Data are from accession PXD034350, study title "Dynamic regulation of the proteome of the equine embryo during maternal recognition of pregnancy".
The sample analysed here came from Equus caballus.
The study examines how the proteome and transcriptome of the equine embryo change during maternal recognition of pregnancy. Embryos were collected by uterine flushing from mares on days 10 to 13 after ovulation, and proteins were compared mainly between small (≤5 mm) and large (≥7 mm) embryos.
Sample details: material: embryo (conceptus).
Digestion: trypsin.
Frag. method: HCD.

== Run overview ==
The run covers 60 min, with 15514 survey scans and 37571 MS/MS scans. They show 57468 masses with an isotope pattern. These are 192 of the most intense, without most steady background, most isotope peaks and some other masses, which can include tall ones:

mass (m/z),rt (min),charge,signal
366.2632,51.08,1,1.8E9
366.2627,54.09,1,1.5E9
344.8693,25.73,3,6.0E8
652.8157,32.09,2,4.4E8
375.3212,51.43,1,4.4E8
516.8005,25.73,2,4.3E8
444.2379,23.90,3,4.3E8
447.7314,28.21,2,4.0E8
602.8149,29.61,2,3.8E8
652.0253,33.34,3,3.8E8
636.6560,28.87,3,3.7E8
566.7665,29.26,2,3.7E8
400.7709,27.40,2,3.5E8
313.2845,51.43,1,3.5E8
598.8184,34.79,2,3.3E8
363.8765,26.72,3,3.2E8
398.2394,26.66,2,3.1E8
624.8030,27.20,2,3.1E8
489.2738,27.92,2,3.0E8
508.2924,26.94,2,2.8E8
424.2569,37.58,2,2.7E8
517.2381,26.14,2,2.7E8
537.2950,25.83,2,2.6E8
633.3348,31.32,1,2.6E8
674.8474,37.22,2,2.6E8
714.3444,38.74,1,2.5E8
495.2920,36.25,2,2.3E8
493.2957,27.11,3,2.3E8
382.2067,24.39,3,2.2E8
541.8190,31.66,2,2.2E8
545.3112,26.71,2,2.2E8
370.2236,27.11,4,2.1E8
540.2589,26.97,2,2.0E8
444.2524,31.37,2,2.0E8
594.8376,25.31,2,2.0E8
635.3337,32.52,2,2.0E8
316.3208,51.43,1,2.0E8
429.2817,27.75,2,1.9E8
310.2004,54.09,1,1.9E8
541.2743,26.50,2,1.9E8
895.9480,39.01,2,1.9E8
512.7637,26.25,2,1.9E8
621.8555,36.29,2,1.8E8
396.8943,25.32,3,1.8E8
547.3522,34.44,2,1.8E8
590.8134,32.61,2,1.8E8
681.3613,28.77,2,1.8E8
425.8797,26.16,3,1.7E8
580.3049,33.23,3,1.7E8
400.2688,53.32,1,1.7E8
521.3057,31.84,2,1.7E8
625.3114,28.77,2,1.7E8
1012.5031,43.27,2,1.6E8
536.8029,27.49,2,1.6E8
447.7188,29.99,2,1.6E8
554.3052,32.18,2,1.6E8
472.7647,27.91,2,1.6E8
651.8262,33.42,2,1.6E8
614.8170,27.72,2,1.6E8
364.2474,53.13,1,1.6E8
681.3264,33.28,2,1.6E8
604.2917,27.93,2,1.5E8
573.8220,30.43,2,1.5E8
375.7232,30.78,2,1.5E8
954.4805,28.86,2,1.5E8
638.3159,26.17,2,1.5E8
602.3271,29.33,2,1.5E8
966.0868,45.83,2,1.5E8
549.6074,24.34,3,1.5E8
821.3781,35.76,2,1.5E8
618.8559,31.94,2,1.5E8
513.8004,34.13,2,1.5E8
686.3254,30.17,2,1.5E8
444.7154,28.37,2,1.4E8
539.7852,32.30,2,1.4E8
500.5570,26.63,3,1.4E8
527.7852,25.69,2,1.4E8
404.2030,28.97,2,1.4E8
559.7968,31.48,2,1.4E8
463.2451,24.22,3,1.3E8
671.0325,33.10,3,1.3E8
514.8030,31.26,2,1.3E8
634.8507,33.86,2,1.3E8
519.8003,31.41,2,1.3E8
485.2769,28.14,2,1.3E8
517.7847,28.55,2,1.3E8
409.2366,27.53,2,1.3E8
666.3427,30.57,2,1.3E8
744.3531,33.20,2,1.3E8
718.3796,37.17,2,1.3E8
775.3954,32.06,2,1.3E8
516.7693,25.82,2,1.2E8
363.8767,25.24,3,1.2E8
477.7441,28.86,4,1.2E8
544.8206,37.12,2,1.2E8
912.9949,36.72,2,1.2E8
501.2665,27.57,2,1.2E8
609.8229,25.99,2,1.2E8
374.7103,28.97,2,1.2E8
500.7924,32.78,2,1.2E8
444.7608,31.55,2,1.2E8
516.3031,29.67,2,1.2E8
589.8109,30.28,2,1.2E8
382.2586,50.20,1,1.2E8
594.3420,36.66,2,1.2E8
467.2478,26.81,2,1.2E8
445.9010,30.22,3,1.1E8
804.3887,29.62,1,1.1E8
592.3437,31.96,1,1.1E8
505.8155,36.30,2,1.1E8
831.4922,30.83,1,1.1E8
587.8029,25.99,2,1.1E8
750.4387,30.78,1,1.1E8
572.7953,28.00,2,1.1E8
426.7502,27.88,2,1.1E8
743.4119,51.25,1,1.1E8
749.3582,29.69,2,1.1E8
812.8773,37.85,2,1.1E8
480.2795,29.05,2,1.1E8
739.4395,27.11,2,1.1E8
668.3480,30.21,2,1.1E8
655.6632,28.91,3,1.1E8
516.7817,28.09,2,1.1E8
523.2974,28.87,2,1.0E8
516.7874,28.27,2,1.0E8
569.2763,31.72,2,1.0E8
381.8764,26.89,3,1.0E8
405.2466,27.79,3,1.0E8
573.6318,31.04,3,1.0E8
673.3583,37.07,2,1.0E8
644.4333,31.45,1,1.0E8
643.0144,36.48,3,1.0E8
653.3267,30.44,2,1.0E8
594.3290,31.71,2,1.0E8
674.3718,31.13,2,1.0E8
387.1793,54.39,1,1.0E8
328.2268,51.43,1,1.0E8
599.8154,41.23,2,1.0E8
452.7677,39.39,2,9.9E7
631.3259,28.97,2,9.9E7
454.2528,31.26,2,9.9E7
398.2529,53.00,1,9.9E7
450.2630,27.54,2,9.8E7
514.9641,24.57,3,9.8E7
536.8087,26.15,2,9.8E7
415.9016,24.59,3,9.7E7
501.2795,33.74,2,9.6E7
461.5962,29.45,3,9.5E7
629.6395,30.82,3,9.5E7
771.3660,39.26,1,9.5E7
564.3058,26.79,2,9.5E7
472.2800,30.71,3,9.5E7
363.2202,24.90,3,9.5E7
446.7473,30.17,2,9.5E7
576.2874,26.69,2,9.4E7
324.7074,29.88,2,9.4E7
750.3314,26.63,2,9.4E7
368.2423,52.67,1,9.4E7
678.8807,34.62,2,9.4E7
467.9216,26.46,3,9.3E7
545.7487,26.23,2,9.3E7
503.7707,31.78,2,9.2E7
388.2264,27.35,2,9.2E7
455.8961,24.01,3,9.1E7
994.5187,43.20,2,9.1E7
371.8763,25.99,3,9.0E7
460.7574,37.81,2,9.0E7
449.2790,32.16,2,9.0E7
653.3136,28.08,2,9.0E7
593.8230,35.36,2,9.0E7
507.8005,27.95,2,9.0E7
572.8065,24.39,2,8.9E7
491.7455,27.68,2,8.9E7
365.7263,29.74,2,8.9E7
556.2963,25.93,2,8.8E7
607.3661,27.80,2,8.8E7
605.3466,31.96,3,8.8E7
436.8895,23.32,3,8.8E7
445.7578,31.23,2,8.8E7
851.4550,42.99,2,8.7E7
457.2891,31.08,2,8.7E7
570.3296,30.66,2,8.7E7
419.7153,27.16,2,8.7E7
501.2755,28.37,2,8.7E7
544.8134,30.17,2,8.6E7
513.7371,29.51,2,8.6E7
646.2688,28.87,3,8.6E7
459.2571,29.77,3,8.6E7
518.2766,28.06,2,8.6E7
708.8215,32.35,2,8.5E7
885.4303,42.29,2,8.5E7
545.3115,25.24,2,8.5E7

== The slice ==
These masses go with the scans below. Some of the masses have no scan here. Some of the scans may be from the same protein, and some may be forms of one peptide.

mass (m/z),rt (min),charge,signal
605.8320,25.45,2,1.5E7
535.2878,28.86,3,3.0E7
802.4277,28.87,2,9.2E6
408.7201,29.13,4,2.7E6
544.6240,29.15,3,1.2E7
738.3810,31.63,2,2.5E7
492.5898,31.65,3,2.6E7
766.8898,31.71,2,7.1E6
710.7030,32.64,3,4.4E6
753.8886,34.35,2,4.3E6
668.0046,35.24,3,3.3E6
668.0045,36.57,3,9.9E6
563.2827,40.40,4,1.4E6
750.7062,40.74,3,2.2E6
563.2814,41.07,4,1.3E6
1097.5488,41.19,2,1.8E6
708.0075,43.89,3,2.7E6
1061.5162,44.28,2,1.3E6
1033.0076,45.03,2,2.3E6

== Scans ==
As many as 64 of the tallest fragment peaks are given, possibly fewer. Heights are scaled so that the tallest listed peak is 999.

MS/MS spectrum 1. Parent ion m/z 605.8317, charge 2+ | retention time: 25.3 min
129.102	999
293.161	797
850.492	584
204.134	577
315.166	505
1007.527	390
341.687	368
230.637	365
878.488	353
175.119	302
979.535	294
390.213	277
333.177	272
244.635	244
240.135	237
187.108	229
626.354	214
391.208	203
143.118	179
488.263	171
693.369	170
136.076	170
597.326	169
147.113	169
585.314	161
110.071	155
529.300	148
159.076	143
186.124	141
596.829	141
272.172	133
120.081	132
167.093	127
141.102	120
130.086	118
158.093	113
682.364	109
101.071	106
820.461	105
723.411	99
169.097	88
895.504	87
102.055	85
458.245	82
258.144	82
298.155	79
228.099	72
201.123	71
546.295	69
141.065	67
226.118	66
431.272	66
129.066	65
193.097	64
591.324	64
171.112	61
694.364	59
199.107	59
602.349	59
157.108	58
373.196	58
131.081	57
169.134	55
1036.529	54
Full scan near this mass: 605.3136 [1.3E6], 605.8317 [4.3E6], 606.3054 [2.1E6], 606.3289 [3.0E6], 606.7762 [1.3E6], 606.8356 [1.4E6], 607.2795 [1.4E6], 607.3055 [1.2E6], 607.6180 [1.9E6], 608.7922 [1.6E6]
Labelled peaks:
  293.161 b5(2+)
  850.492 a8
  204.134 y1
  315.166 y2-18
  1007.527 b9
  341.687 b6(2+)
  878.488 b8
  979.535 a9
  390.213 b7(2+)
  333.177 y2
  187.108 y1-17
  626.354 y5
  391.208 b3
  488.263 b4
  597.326 precursor-17(2+)
  585.314 b5
  529.300 y4
  186.124 y1-18
  596.829 precursor-18(2+)
  120.081 immonium F
  682.364 b6
  820.461 y7
  723.411 y6
  102.055 immonium E
  373.196 b3-18
Interpretation: RFSPPPPVEK[Carbamidomethyl] (65%); RFSPPPPVE[Carbamidomethyl]K (10%)
From: Pseudouridine-5'-phosphatase (PUDP, A0A3Q2IC83), if the peptide is right

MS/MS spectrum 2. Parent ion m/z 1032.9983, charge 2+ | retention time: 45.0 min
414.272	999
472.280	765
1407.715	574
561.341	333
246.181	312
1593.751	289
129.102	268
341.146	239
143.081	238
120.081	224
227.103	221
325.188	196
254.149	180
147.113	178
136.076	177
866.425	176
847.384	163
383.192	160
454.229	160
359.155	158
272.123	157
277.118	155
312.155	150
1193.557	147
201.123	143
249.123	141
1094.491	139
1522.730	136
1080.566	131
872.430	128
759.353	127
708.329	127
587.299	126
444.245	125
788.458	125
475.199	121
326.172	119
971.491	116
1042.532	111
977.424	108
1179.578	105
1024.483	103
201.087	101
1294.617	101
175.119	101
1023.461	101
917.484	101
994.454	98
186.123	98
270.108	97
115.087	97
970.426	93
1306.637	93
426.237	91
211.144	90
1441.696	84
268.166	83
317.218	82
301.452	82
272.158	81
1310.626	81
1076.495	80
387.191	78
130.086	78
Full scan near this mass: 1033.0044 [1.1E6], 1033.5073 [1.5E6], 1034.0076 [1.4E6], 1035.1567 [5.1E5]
Labelled peaks:
  472.280 y4
  246.181 y2
  1593.751 b14
  129.102 y1-18
  120.081 immonium F
  147.113 y1
  277.118 b2
  1193.557 b10
  249.123 a2
  1094.491 b9
  872.430 y8
  759.353 y7
  587.299 y5
  326.172 PEV internal
  971.491 y9
  1042.532 y10
  1179.578 y11
  1024.483 precursor-17(2+)
  1294.617 y12
  1023.461 b8
  1306.637 b11
  1441.696 y13
  1076.495 b9-18
  130.086 y1-17
Interpretation: EFFSLFDHAVLGDDPEVK (99%)
From: Pseudouridine-5'-phosphatase (PUDP, A0A3Q2IC83)

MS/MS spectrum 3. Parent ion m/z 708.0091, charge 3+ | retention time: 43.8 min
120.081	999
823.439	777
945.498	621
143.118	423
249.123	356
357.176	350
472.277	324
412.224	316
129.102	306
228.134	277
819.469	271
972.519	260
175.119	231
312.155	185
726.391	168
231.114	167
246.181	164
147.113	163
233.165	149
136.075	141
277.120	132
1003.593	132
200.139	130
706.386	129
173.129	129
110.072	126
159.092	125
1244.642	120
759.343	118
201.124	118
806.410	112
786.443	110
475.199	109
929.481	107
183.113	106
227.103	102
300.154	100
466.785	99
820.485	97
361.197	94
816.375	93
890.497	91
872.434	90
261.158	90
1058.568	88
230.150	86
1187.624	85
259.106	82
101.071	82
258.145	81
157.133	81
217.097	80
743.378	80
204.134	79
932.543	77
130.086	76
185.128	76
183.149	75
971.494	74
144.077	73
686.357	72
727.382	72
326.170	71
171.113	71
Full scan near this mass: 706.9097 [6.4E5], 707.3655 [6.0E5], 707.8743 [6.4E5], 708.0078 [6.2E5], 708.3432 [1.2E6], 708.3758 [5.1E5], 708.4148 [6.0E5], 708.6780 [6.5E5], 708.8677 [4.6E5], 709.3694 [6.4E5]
Labelled peaks:
  120.081 immonium F
  249.123 a2
  472.277 y4
  129.102 y1-18
  246.181 y2
  147.113 y1
  277.120 b2
  110.072 immonium H
  759.343 y7
  806.410 y14(2+)
  872.434 y8
  259.106 b2-18
  130.086 y1-17
  971.494 y9
  326.170 PEV internal
Interpretation: EFFSLFDH[Carbamidomethyl]AVLGDDPEVK (20%); EFFSLFD[Carbamidomethyl]HAVLGDDPEVK (15%)
From: Pseudouridine-5'-phosphatase (PUDP, A0A3Q2IC83), if the peptide is right

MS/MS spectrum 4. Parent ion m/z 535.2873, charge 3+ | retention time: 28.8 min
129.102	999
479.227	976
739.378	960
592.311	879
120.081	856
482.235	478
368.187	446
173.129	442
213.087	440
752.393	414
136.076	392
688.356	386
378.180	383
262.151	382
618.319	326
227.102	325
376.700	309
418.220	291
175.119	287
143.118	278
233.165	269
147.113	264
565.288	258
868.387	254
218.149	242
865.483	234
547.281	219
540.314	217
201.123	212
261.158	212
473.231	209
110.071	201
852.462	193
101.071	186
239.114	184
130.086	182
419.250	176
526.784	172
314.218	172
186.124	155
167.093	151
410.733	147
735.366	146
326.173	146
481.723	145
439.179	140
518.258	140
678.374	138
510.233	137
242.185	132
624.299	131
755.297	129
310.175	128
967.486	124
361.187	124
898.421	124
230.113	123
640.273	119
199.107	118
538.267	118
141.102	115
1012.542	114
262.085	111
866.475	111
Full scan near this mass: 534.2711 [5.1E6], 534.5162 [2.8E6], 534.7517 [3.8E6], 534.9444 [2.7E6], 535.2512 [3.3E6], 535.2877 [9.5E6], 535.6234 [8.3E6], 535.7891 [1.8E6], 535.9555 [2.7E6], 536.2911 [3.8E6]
Labelled peaks:
  129.102 y1-18
  479.227 y4
  739.378 y6
  592.311 y5
  120.081 immonium F
  368.187 b7-17(2+)
  213.087 PD internal
  752.393 b7
  378.180 y3
  262.151 b5-17(2+)
  227.102 PE internal
  376.700 b7(2+)
  418.220 y7-17(2+)
  233.165 IF-28 internal
  147.113 y1
  218.149 y2
  865.483 b8
  540.314 b5
  201.123 y2-17
  261.158 IF internal
  852.462 y7
  130.086 y1-17
  314.218 b3
  186.124 b2
  735.366 b7-17
  326.173 PDI internal
  439.179 PEPD internal
  967.486 y8
  361.187 y6-18(2+)
  199.107 PE-28 internal
  1012.542 b9
  262.085 TC[Carbamidomethyl] internal
Interpretation: KGKPEPDIFLTC[Carbamidomethyl]AK (99%)
From: Pseudouridine-5'-phosphatase (PUDP, A0A3Q2IC83)

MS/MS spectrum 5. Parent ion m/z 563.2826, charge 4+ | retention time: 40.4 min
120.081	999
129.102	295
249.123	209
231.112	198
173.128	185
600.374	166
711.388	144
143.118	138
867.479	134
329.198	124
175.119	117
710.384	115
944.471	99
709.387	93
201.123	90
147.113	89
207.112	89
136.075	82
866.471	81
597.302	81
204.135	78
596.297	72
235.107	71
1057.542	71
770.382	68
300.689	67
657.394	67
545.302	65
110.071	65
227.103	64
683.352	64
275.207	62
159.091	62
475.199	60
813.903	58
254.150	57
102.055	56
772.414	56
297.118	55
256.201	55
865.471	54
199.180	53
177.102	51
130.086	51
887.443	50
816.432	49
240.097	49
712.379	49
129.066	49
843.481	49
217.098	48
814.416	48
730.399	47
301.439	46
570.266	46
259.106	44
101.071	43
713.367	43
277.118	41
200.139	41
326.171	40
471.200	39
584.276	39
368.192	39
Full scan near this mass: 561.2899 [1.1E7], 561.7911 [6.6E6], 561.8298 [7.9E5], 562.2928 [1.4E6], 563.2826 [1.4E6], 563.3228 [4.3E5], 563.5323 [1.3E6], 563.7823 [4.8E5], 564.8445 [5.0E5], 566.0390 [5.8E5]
Labelled peaks:
  120.081 immonium F
  129.102 y1-18
  249.123 a2
  600.374 y5
  944.471 y8
  147.113 y1
  1057.542 y9
  300.689 y5(2+)
  110.071 immonium H
  275.207 y2
  813.903 y14(2+)
  102.055 a1
  772.414 y6
  130.086 y1-17
  887.443 y7
  259.106 b2-18
  277.118 b2
  326.171 PEV internal
  471.200 FDHA internal
Interpretation: EFFSLFDHAVLGDD[Carbamidomethyl]PEVKK (40%); EFFSLFDHAVLGDDPE[Carbamidomethyl]VKK (25%); EFFSLFDHAVLGD[Carbamidomethyl]DPEVKK (5%)
From: Pseudouridine-5'-phosphatase (PUDP, A0A3Q2IC83), if the peptide is right

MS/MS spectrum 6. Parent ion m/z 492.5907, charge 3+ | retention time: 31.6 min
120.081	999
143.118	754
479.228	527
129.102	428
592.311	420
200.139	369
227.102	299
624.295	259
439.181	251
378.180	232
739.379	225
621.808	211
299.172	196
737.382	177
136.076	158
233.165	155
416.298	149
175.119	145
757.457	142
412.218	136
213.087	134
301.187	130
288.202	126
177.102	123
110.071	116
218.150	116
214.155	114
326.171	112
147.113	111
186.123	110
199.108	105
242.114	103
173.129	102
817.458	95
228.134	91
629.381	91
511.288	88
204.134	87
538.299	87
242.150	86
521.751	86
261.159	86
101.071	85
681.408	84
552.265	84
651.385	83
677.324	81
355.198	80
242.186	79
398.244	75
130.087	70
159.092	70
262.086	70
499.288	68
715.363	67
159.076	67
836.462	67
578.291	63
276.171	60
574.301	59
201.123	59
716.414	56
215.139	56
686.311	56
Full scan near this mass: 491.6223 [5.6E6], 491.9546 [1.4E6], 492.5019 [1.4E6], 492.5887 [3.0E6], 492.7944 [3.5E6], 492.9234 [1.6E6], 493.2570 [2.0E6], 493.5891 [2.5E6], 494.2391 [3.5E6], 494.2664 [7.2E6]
Against scan 4, this peptide measures about 128.09 Da lighter. Recurring here: scan 4's y1, y2, y3, y4, y5 and y6. Shifted by that mass: scan 4's b3 to 186.123 (b2 here), b5 to 412.218 (b4 here), b7 to 624.295 (b6 here), b8 to 737.382 (b7 here).
Labelled peaks:
  120.081 immonium F
  479.228 y4
  129.102 y1-18
  592.311 y5
  200.139 y2-18
  624.295 b6
  439.181 PEPD internal
  378.180 y3
  739.379 y6
  737.382 b7
  412.218 b4
  218.150 y2
  326.171 PDI internal
  147.113 y1
  186.123 b2
  552.265 PEPDI internal
  355.198 KPE internal
  130.087 y1-17
  574.301 y5-18
  201.123 y2-17
Interpretation: GKPEPDIFLTC[Carbamidomethyl]AK (99%)
From: Pseudouridine-5'-phosphatase (PUDP, A0A3Q2IC83)

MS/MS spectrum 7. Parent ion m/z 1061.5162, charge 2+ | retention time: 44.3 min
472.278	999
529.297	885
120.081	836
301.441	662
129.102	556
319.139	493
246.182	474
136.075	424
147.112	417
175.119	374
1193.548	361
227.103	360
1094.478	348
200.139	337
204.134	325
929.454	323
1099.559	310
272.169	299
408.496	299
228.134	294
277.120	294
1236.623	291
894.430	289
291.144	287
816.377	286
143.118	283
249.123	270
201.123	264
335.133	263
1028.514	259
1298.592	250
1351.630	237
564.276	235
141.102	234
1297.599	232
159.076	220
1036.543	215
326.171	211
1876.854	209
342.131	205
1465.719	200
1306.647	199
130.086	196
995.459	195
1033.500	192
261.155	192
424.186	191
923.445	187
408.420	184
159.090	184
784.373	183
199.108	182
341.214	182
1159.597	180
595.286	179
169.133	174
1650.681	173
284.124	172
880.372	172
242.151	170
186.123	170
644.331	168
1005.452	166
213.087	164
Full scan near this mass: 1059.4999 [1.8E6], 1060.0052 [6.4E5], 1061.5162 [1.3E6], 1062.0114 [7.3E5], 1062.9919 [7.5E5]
Labelled peaks:
  529.297 y4
  120.081 immonium F
  129.102 y1-18
  246.182 y2
  147.112 y1
  1193.548 b10
  1094.478 b9
  929.454 y8
  1099.559 y10
  277.120 b2
  1236.623 y11
  816.377 y7
  249.123 a2
  1028.514 y9
  1351.630 y12
  1876.854 b16
  1306.647 b11
  130.086 y1-17
  424.186 b3
  923.445 y16(2+)
  644.331 y5
  1005.452 b8-18
Interpretation: EFFSLFDHAVLGDDPE[Carbamidomethyl]VK (20%); EFFSLFDHAVLGDD[Carbamidomethyl]PEVK (15%)
From: Pseudouridine-5'-phosphatase (PUDP, A0A3Q2IC83), if the peptide is right

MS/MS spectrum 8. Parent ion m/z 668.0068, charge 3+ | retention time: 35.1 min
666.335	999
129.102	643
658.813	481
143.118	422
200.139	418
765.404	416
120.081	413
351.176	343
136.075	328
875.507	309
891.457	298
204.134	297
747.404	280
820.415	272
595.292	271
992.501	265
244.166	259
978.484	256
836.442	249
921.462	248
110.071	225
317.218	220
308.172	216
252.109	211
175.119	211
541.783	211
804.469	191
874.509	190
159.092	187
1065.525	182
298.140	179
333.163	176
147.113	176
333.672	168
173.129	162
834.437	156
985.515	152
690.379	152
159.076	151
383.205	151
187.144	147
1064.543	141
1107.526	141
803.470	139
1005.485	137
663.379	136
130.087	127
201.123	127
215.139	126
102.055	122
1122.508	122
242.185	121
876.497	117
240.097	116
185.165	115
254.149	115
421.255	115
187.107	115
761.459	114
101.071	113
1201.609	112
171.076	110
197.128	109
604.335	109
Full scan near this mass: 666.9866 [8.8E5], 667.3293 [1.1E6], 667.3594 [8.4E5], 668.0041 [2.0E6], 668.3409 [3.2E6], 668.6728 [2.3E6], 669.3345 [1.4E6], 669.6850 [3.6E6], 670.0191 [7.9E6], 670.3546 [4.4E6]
Labelled peaks:
  666.335 b6
  129.102 y1-18
  765.404 b7
  120.081 immonium F
  351.176 b3
  891.457 y8
  747.404 y6
  595.292 b5
  978.484 y9
  836.442 b8
  110.071 immonium H
  252.109 b2
  1065.525 y10
  333.163 b3-18
  147.113 y1
  333.672 b6(2+)
  834.437 y7
  690.379 y5
  383.205 b7(2+)
  130.087 y1-17
  242.185 y2-18
Interpretation: HNVPFAVATSSGSGPFE[Carbamidomethyl]LK (50%); HNVPFAVATSSGSGPFELK[Carbamidomethyl] (10%)
From: Pseudouridine-5'-phosphatase (PUDP, A0A3Q2IC83), if the peptide is right

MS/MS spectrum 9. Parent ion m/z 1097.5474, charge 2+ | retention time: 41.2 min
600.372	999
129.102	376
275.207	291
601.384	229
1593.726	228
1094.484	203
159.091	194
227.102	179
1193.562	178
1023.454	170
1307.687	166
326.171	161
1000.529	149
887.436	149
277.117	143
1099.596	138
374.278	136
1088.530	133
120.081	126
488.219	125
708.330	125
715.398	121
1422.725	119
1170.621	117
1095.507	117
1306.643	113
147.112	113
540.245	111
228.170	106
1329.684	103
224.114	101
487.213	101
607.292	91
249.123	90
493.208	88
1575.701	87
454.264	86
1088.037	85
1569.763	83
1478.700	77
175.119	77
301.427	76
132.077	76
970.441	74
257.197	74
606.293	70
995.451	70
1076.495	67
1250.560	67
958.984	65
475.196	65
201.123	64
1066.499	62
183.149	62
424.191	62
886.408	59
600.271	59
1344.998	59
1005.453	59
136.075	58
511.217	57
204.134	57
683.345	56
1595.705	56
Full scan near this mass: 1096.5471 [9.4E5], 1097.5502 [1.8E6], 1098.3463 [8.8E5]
Labelled peaks:
  600.372 y5
  129.102 y1-18
  275.207 y2
  1593.726 b14
  1094.484 b9
  227.102 PE internal
  1193.562 b10
  1023.454 b8
  1307.687 y12
  326.171 PEV internal
  1000.529 y9
  887.436 y8
  277.117 b2
  1099.596 y10
  374.278 y3
  1088.530 precursor-17(2+)
  120.081 immonium F
  715.398 y6
  1422.725 y13
  1170.621 y11
  1306.643 b11
  147.112 y1
  228.170 VK internal
  607.292 b5-18 isotope
  249.123 a2
  493.208 b4-18
  1575.701 b14-18
  454.264 PEVK internal
  1088.037 precursor-18(2+)
  1569.763 y14
  1478.700 b13
  257.197 y2-18
  606.293 b5-18
  1076.495 b9-18
  958.984 y17(2+)
  201.123 SL internal
  1066.499 a9
  424.191 b3
  886.408 b7
  1005.453 b8-18
  511.217 b4
Interpretation: EFFSLFDHAVLGDDPEVKK picked at isotope +1 (99%)
From: Pseudouridine-5'-phosphatase (PUDP, A0A3Q2IC83)

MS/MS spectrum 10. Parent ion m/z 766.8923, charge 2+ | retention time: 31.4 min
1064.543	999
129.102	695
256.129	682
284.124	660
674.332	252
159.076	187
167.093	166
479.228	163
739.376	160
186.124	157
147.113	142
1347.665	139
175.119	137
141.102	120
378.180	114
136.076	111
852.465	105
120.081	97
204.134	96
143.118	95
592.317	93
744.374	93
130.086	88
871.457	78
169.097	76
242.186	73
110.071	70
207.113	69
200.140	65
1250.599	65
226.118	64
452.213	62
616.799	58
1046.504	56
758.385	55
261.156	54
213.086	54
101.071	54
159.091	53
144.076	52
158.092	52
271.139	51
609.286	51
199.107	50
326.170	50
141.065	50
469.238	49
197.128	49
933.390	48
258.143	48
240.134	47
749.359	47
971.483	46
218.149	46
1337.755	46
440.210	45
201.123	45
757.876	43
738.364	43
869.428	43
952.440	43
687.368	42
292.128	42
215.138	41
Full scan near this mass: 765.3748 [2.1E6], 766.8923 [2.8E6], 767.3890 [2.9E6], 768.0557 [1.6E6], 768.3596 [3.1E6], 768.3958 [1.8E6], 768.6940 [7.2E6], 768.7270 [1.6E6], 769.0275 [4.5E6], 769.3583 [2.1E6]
Against scan 6, the neutral mass is about 57.02 Da heavier. Shared peaks include that scan's b2, y1, y2, y3, y4, y5 and y6. Moved by the same mass: that scan's b4 to 469.238.
Labelled peaks:
  1064.543 y9
  129.102 y1-18
  674.332 y11(2+)
  479.228 y4
  739.376 y6
  186.124 b2
  147.113 y1
  1347.665 y11
  378.180 y3
  852.465 y7
  120.081 immonium F
  592.317 y5
  130.086 y1-17
  169.097 b2-17
  200.140 y2-18
  1250.599 y10
  452.213 b4-17
  616.799 y10-18(2+)
  758.385 precursor-17(2+)
  609.286 PE[Carbamidomethyl]PDI internal
  326.170 PDI internal
  469.238 b4
  218.149 y2
  201.123 y2-17
  757.876 precursor-18(2+)
  687.368 PDIFLT internal
Interpretation: GKPE[Carbamidomethyl]PDIFLTC[Carbamidomethyl]AK (90%)
From: Pseudouridine-5'-phosphatase (PUDP, A0A3Q2IC83)

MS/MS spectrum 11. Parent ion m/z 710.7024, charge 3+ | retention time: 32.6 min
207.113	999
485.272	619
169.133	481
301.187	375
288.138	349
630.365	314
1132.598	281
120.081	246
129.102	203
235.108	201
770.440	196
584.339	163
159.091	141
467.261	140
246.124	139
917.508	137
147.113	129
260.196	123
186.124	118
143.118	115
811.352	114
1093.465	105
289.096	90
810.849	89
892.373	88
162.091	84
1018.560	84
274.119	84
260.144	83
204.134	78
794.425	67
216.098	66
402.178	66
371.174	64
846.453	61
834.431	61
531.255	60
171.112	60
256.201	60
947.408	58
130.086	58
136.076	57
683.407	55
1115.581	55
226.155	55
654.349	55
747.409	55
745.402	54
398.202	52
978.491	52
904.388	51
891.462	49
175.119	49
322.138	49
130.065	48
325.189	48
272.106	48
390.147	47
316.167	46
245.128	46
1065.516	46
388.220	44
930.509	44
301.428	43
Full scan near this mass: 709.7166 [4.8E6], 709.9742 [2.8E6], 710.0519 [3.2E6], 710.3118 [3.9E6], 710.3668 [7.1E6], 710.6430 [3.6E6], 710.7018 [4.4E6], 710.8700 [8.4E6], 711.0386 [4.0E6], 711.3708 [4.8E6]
Labelled peaks:
  120.081 immonium F
  129.102 y1-18
  147.113 y1
  260.196 y2
  794.425 b7
  834.431 y7
  130.086 y1-17
  747.409 y6
  978.491 y9
  891.462 y8
  1065.516 y10
Interpretation: KHNVPFAVATSSGSGPFE[Carbamidomethyl]LK (35%)
From: Pseudouridine-5'-phosphatase (PUDP, A0A3Q2IC83), if the peptide is right

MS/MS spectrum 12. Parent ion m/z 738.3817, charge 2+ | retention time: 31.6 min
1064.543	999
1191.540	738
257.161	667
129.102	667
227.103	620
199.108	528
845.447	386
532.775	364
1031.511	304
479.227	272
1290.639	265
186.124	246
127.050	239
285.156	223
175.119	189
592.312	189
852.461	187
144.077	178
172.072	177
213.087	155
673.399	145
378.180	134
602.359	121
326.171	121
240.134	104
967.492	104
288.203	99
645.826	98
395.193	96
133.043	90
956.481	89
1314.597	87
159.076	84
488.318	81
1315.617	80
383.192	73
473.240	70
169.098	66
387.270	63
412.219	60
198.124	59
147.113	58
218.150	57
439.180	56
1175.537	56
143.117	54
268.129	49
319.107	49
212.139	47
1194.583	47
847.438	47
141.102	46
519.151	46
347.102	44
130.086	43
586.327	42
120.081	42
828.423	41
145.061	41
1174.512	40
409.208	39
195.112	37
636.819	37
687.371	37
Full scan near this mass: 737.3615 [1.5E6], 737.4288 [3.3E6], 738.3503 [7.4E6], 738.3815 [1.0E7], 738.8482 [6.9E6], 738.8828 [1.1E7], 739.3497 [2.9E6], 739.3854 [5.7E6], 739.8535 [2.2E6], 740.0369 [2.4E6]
Same neutral mass as scan 6, in a different charge state and at about the same time. The peaks in common include scan 6's b2, b4, y1, y2, y3, y4 and y5.
Labelled peaks:
  1064.543 y9
  129.102 y1-18
  532.775 y9(2+)
  479.227 y4
  1290.639 y11
  186.124 b2
  592.312 y5
  852.461 y7
  378.180 y3
  326.171 PDI internal
  967.492 y8
  645.826 y11(2+)
  395.193 b4-17
  133.043 immonium C(cam)
  473.240 PDIF internal
  169.098 b2-17
  412.219 b4
  147.113 y1
  218.150 y2
  439.180 PEPD internal
  130.086 y1-17
  586.327 PDIFL internal
  120.081 immonium F
  636.819 y11-18(2+)
  687.371 PDIFLT internal
Interpretation: GKPEPDIFLTC[Carbamidomethyl]AK (99%)
From: Pseudouridine-5'-phosphatase (PUDP, A0A3Q2IC83)

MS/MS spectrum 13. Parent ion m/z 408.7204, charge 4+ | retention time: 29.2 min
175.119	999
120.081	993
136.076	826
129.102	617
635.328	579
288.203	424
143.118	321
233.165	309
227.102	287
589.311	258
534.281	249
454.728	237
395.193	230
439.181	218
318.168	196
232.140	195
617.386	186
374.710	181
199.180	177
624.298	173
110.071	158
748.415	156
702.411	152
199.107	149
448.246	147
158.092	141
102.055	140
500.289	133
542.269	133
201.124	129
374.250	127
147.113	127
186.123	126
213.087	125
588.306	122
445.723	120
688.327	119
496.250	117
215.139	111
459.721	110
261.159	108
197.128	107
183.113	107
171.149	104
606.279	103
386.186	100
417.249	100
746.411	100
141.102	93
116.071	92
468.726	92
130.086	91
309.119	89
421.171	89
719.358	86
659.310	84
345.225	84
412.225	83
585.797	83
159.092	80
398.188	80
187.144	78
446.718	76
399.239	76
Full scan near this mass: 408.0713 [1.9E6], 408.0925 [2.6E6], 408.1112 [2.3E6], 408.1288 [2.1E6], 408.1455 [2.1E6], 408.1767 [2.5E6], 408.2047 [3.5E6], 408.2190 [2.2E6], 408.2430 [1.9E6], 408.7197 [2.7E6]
Relative to scan 6, this peptide measures about 156.10 Da heavier. Recurring here: that scan's b2 and b6. Shifted by that mass: scan 6's y2 to 374.250 (y3 here), y3 to 534.281 (y4 here), y4 to 635.328 (y5 here), y5 to 748.415 (y6 here).
Labelled peaks:
  175.119 y1
  120.081 immonium F
  635.328 y5
  534.281 y4
  395.193 b4-17
  439.181 PEPD internal
  318.168 y5(2+)
  374.710 y6(2+)
  624.298 b6
  748.415 y6
  448.246 y7(2+)
  158.092 y1-17
  102.055 immonium E
  374.250 y3
  186.123 b2
Interpretation: GKPEPDIFLTC[Carbamidomethyl]AKR (99%)
From: Pseudouridine-5'-phosphatase (PUDP, A0A3Q2IC83)

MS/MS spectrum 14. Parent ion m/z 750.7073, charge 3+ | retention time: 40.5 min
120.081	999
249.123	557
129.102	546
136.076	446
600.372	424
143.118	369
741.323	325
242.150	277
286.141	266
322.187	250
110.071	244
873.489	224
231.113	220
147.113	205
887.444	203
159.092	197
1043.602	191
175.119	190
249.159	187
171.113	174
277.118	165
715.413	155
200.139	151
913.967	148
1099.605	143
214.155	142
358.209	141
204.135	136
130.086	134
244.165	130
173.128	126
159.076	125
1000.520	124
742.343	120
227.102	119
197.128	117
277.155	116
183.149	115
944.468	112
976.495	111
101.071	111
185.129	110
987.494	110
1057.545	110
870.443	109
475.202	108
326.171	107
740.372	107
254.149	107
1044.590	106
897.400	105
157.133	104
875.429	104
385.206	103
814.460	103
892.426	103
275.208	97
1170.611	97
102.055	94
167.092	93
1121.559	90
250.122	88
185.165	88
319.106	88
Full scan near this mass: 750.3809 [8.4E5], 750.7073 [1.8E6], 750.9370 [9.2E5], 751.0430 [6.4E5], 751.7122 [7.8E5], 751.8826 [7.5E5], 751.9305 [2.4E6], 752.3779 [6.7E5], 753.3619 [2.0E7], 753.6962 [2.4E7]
Labelled peaks:
  120.081 immonium F
  249.123 a2
  129.102 y1-18
  600.372 y5
  286.141 LGD internal
  110.071 immonium H
  147.113 y1
  887.444 y8
  277.118 b2
  913.967 y16(2+)
  1099.605 y10
  358.209 y6(2+)
  130.086 y1-17
  1000.520 y9
  987.494 y17(2+)
  870.443 y15(2+)
  326.171 PEV internal
  740.372 y13(2+)
  385.206 VLGD internal
  275.208 y2
  102.055 a1
Interpretation: EFFSLFDH[Carbamidomethyl]AVLGDDPEVKK (40%); EFFSLFD[Carbamidomethyl]HAVLGDDPEVKK (25%); EFFSLFDHAVLGD[Carbamidomethyl]DPEVKK (5%)
From: Pseudouridine-5'-phosphatase (PUDP, A0A3Q2IC83), if the peptide is right

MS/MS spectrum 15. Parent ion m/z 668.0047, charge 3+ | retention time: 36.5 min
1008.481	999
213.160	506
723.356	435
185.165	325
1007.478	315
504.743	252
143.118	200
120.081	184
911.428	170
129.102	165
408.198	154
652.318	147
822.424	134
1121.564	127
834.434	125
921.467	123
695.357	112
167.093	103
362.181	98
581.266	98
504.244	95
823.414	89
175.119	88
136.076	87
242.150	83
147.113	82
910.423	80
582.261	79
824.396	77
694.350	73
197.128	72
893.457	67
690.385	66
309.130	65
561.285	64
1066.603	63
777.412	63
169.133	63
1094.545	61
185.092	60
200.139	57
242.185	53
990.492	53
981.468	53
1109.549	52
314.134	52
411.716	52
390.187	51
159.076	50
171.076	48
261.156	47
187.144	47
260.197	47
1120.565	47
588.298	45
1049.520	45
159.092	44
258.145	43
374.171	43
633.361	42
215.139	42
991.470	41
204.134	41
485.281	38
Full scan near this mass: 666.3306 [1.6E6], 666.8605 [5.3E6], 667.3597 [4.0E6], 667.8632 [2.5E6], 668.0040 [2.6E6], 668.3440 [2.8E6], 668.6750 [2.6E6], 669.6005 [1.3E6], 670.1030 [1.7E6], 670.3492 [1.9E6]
Labelled peaks:
  723.356 b6
  120.081 immonium F
  129.102 y1-18
  408.198 b3
  652.318 b5
  822.424 b7
  834.434 y8
  921.467 y9
  695.357 a6
  167.093 a1
  362.181 b6(2+)
  242.150 AVA internal
  147.113 y1
  197.128 VP internal
  893.457 b8
  690.385 y6
  309.130 b2
  777.412 y7
  169.133 VP-28 internal
  242.185 y2-18
  990.492 y10-18
  1109.549 y11
  411.716 b7(2+)
  390.187 b3-18
  260.197 y2
  374.171 PFE internal
  633.361 y5
  991.470 y10-17
Interpretation: H[Carbamidomethyl]NVPFAVATSSGSGPFELK (40%); [Carbamidomethyl]-HNVPFAVATSSGSGPFELK (35%)
From: Pseudouridine-5'-phosphatase (PUDP, A0A3Q2IC83), if the peptide is right

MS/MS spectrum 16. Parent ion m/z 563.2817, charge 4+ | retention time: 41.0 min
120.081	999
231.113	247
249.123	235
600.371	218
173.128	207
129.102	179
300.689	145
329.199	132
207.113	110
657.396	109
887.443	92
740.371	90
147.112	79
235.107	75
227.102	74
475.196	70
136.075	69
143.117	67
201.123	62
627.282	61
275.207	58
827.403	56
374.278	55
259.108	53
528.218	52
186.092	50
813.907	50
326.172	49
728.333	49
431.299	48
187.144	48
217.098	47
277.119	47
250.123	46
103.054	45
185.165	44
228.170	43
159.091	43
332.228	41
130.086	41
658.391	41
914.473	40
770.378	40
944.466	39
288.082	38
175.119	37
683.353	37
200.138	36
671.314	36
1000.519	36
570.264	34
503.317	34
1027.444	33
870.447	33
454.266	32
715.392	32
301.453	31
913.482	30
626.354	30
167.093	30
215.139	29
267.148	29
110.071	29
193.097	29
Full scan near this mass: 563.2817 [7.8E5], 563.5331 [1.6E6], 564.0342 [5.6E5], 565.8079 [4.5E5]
Labelled peaks:
  120.081 immonium F
  249.123 a2
  600.371 y5
  173.128 SL-28 internal
  129.102 y1-18
  300.689 y5(2+)
  207.113 FS-28 internal
  887.443 y8
  740.371 y13(2+)
  147.112 y1
  235.107 FS internal
  227.102 PE internal
  201.123 SL internal
  275.207 y2
  374.278 y3
  259.108 b2-18
  528.218 FDH[Carbamidomethyl]A internal
  813.907 y14(2+)
  326.172 PEV internal
  217.098 FS-18 internal
  277.119 b2
  228.170 VK internal
  130.086 y1-17
  288.082 GDD internal
  1000.519 y9
  570.264 LFDH[Carbamidomethyl] internal
  503.317 y4
  870.447 y15(2+)
  454.266 PEVK internal
  715.392 y6
  110.071 immonium H
Interpretation: EFFSLFDH[Carbamidomethyl]AVLGDDPEVKK (30%); EFFSLFDHAVLGD[Carbamidomethyl]DPEVKK (25%); EFFSLFD[Carbamidomethyl]HAVLGDDPEVKK (15%)
From: Pseudouridine-5'-phosphatase (PUDP, A0A3Q2IC83), if the peptide is right

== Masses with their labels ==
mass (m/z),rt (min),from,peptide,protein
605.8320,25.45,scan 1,RFSPPPPVEK[Carbamidomethyl] (uncertain),"PUDP, if the peptide is right"
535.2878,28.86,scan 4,KGKPEPDIFLTC[Carbamidomethyl]AK,PUDP
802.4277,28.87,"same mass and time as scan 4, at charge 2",KGKPEPDIFLTC[Carbamidomethyl]AK,PUDP
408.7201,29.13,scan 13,GKPEPDIFLTC[Carbamidomethyl]AKR,PUDP
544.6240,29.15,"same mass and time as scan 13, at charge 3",GKPEPDIFLTC[Carbamidomethyl]AKR,PUDP
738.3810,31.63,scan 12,GKPEPDIFLTC[Carbamidomethyl]AK,PUDP
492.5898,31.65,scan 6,GKPEPDIFLTC[Carbamidomethyl]AK,PUDP
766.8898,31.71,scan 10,GKPE[Carbamidomethyl]PDIFLTC[Carbamidomethyl]AK,PUDP
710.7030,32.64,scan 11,KHNVPFAVATSSGSGPFE[Carbamidomethyl]LK (only a guess),"PUDP, if the peptide is right"
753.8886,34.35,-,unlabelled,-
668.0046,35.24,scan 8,HNVPFAVATSSGSGPFE[Carbamidomethyl]LK (only a guess),"PUDP, if the peptide is right"
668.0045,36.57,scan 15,H[Carbamidomethyl]NVPFAVATSSGSGPFELK (only a guess),"PUDP, if the peptide is right"
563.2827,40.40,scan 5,EFFSLFDHAVLGDD[Carbamidomethyl]PEVKK (only a guess),"PUDP, if the peptide is right"
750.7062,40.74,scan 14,EFFSLFDH[Carbamidomethyl]AVLGDDPEVKK (only a guess),"PUDP, if the peptide is right"
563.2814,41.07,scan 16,EFFSLFDH[Carbamidomethyl]AVLGDDPEVKK (only a guess),"PUDP, if the peptide is right"
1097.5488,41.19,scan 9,EFFSLFDHAVLGDDPEVKK picked at isotope +1,PUDP
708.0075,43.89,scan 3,EFFSLFDH[Carbamidomethyl]AVLGDDPEVK (only a guess),"PUDP, if the peptide is right"
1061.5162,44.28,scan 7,EFFSLFDHAVLGDDPE[Carbamidomethyl]VK (only a guess),"PUDP, if the peptide is right"
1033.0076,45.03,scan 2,EFFSLFDHAVLGDDPEVK,PUDP

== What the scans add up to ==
- Scans 2, 4, 6, 9, 10, 12 and 13: 5 peptides of Pseudouridine-5'-phosphatase (PUDP, A0A3Q2IC83). These scans cover residues 132-164 of its 231 residues. Scans 1, 3, 5, 7, 8, 11, 14, 15 and 16 may belong here too.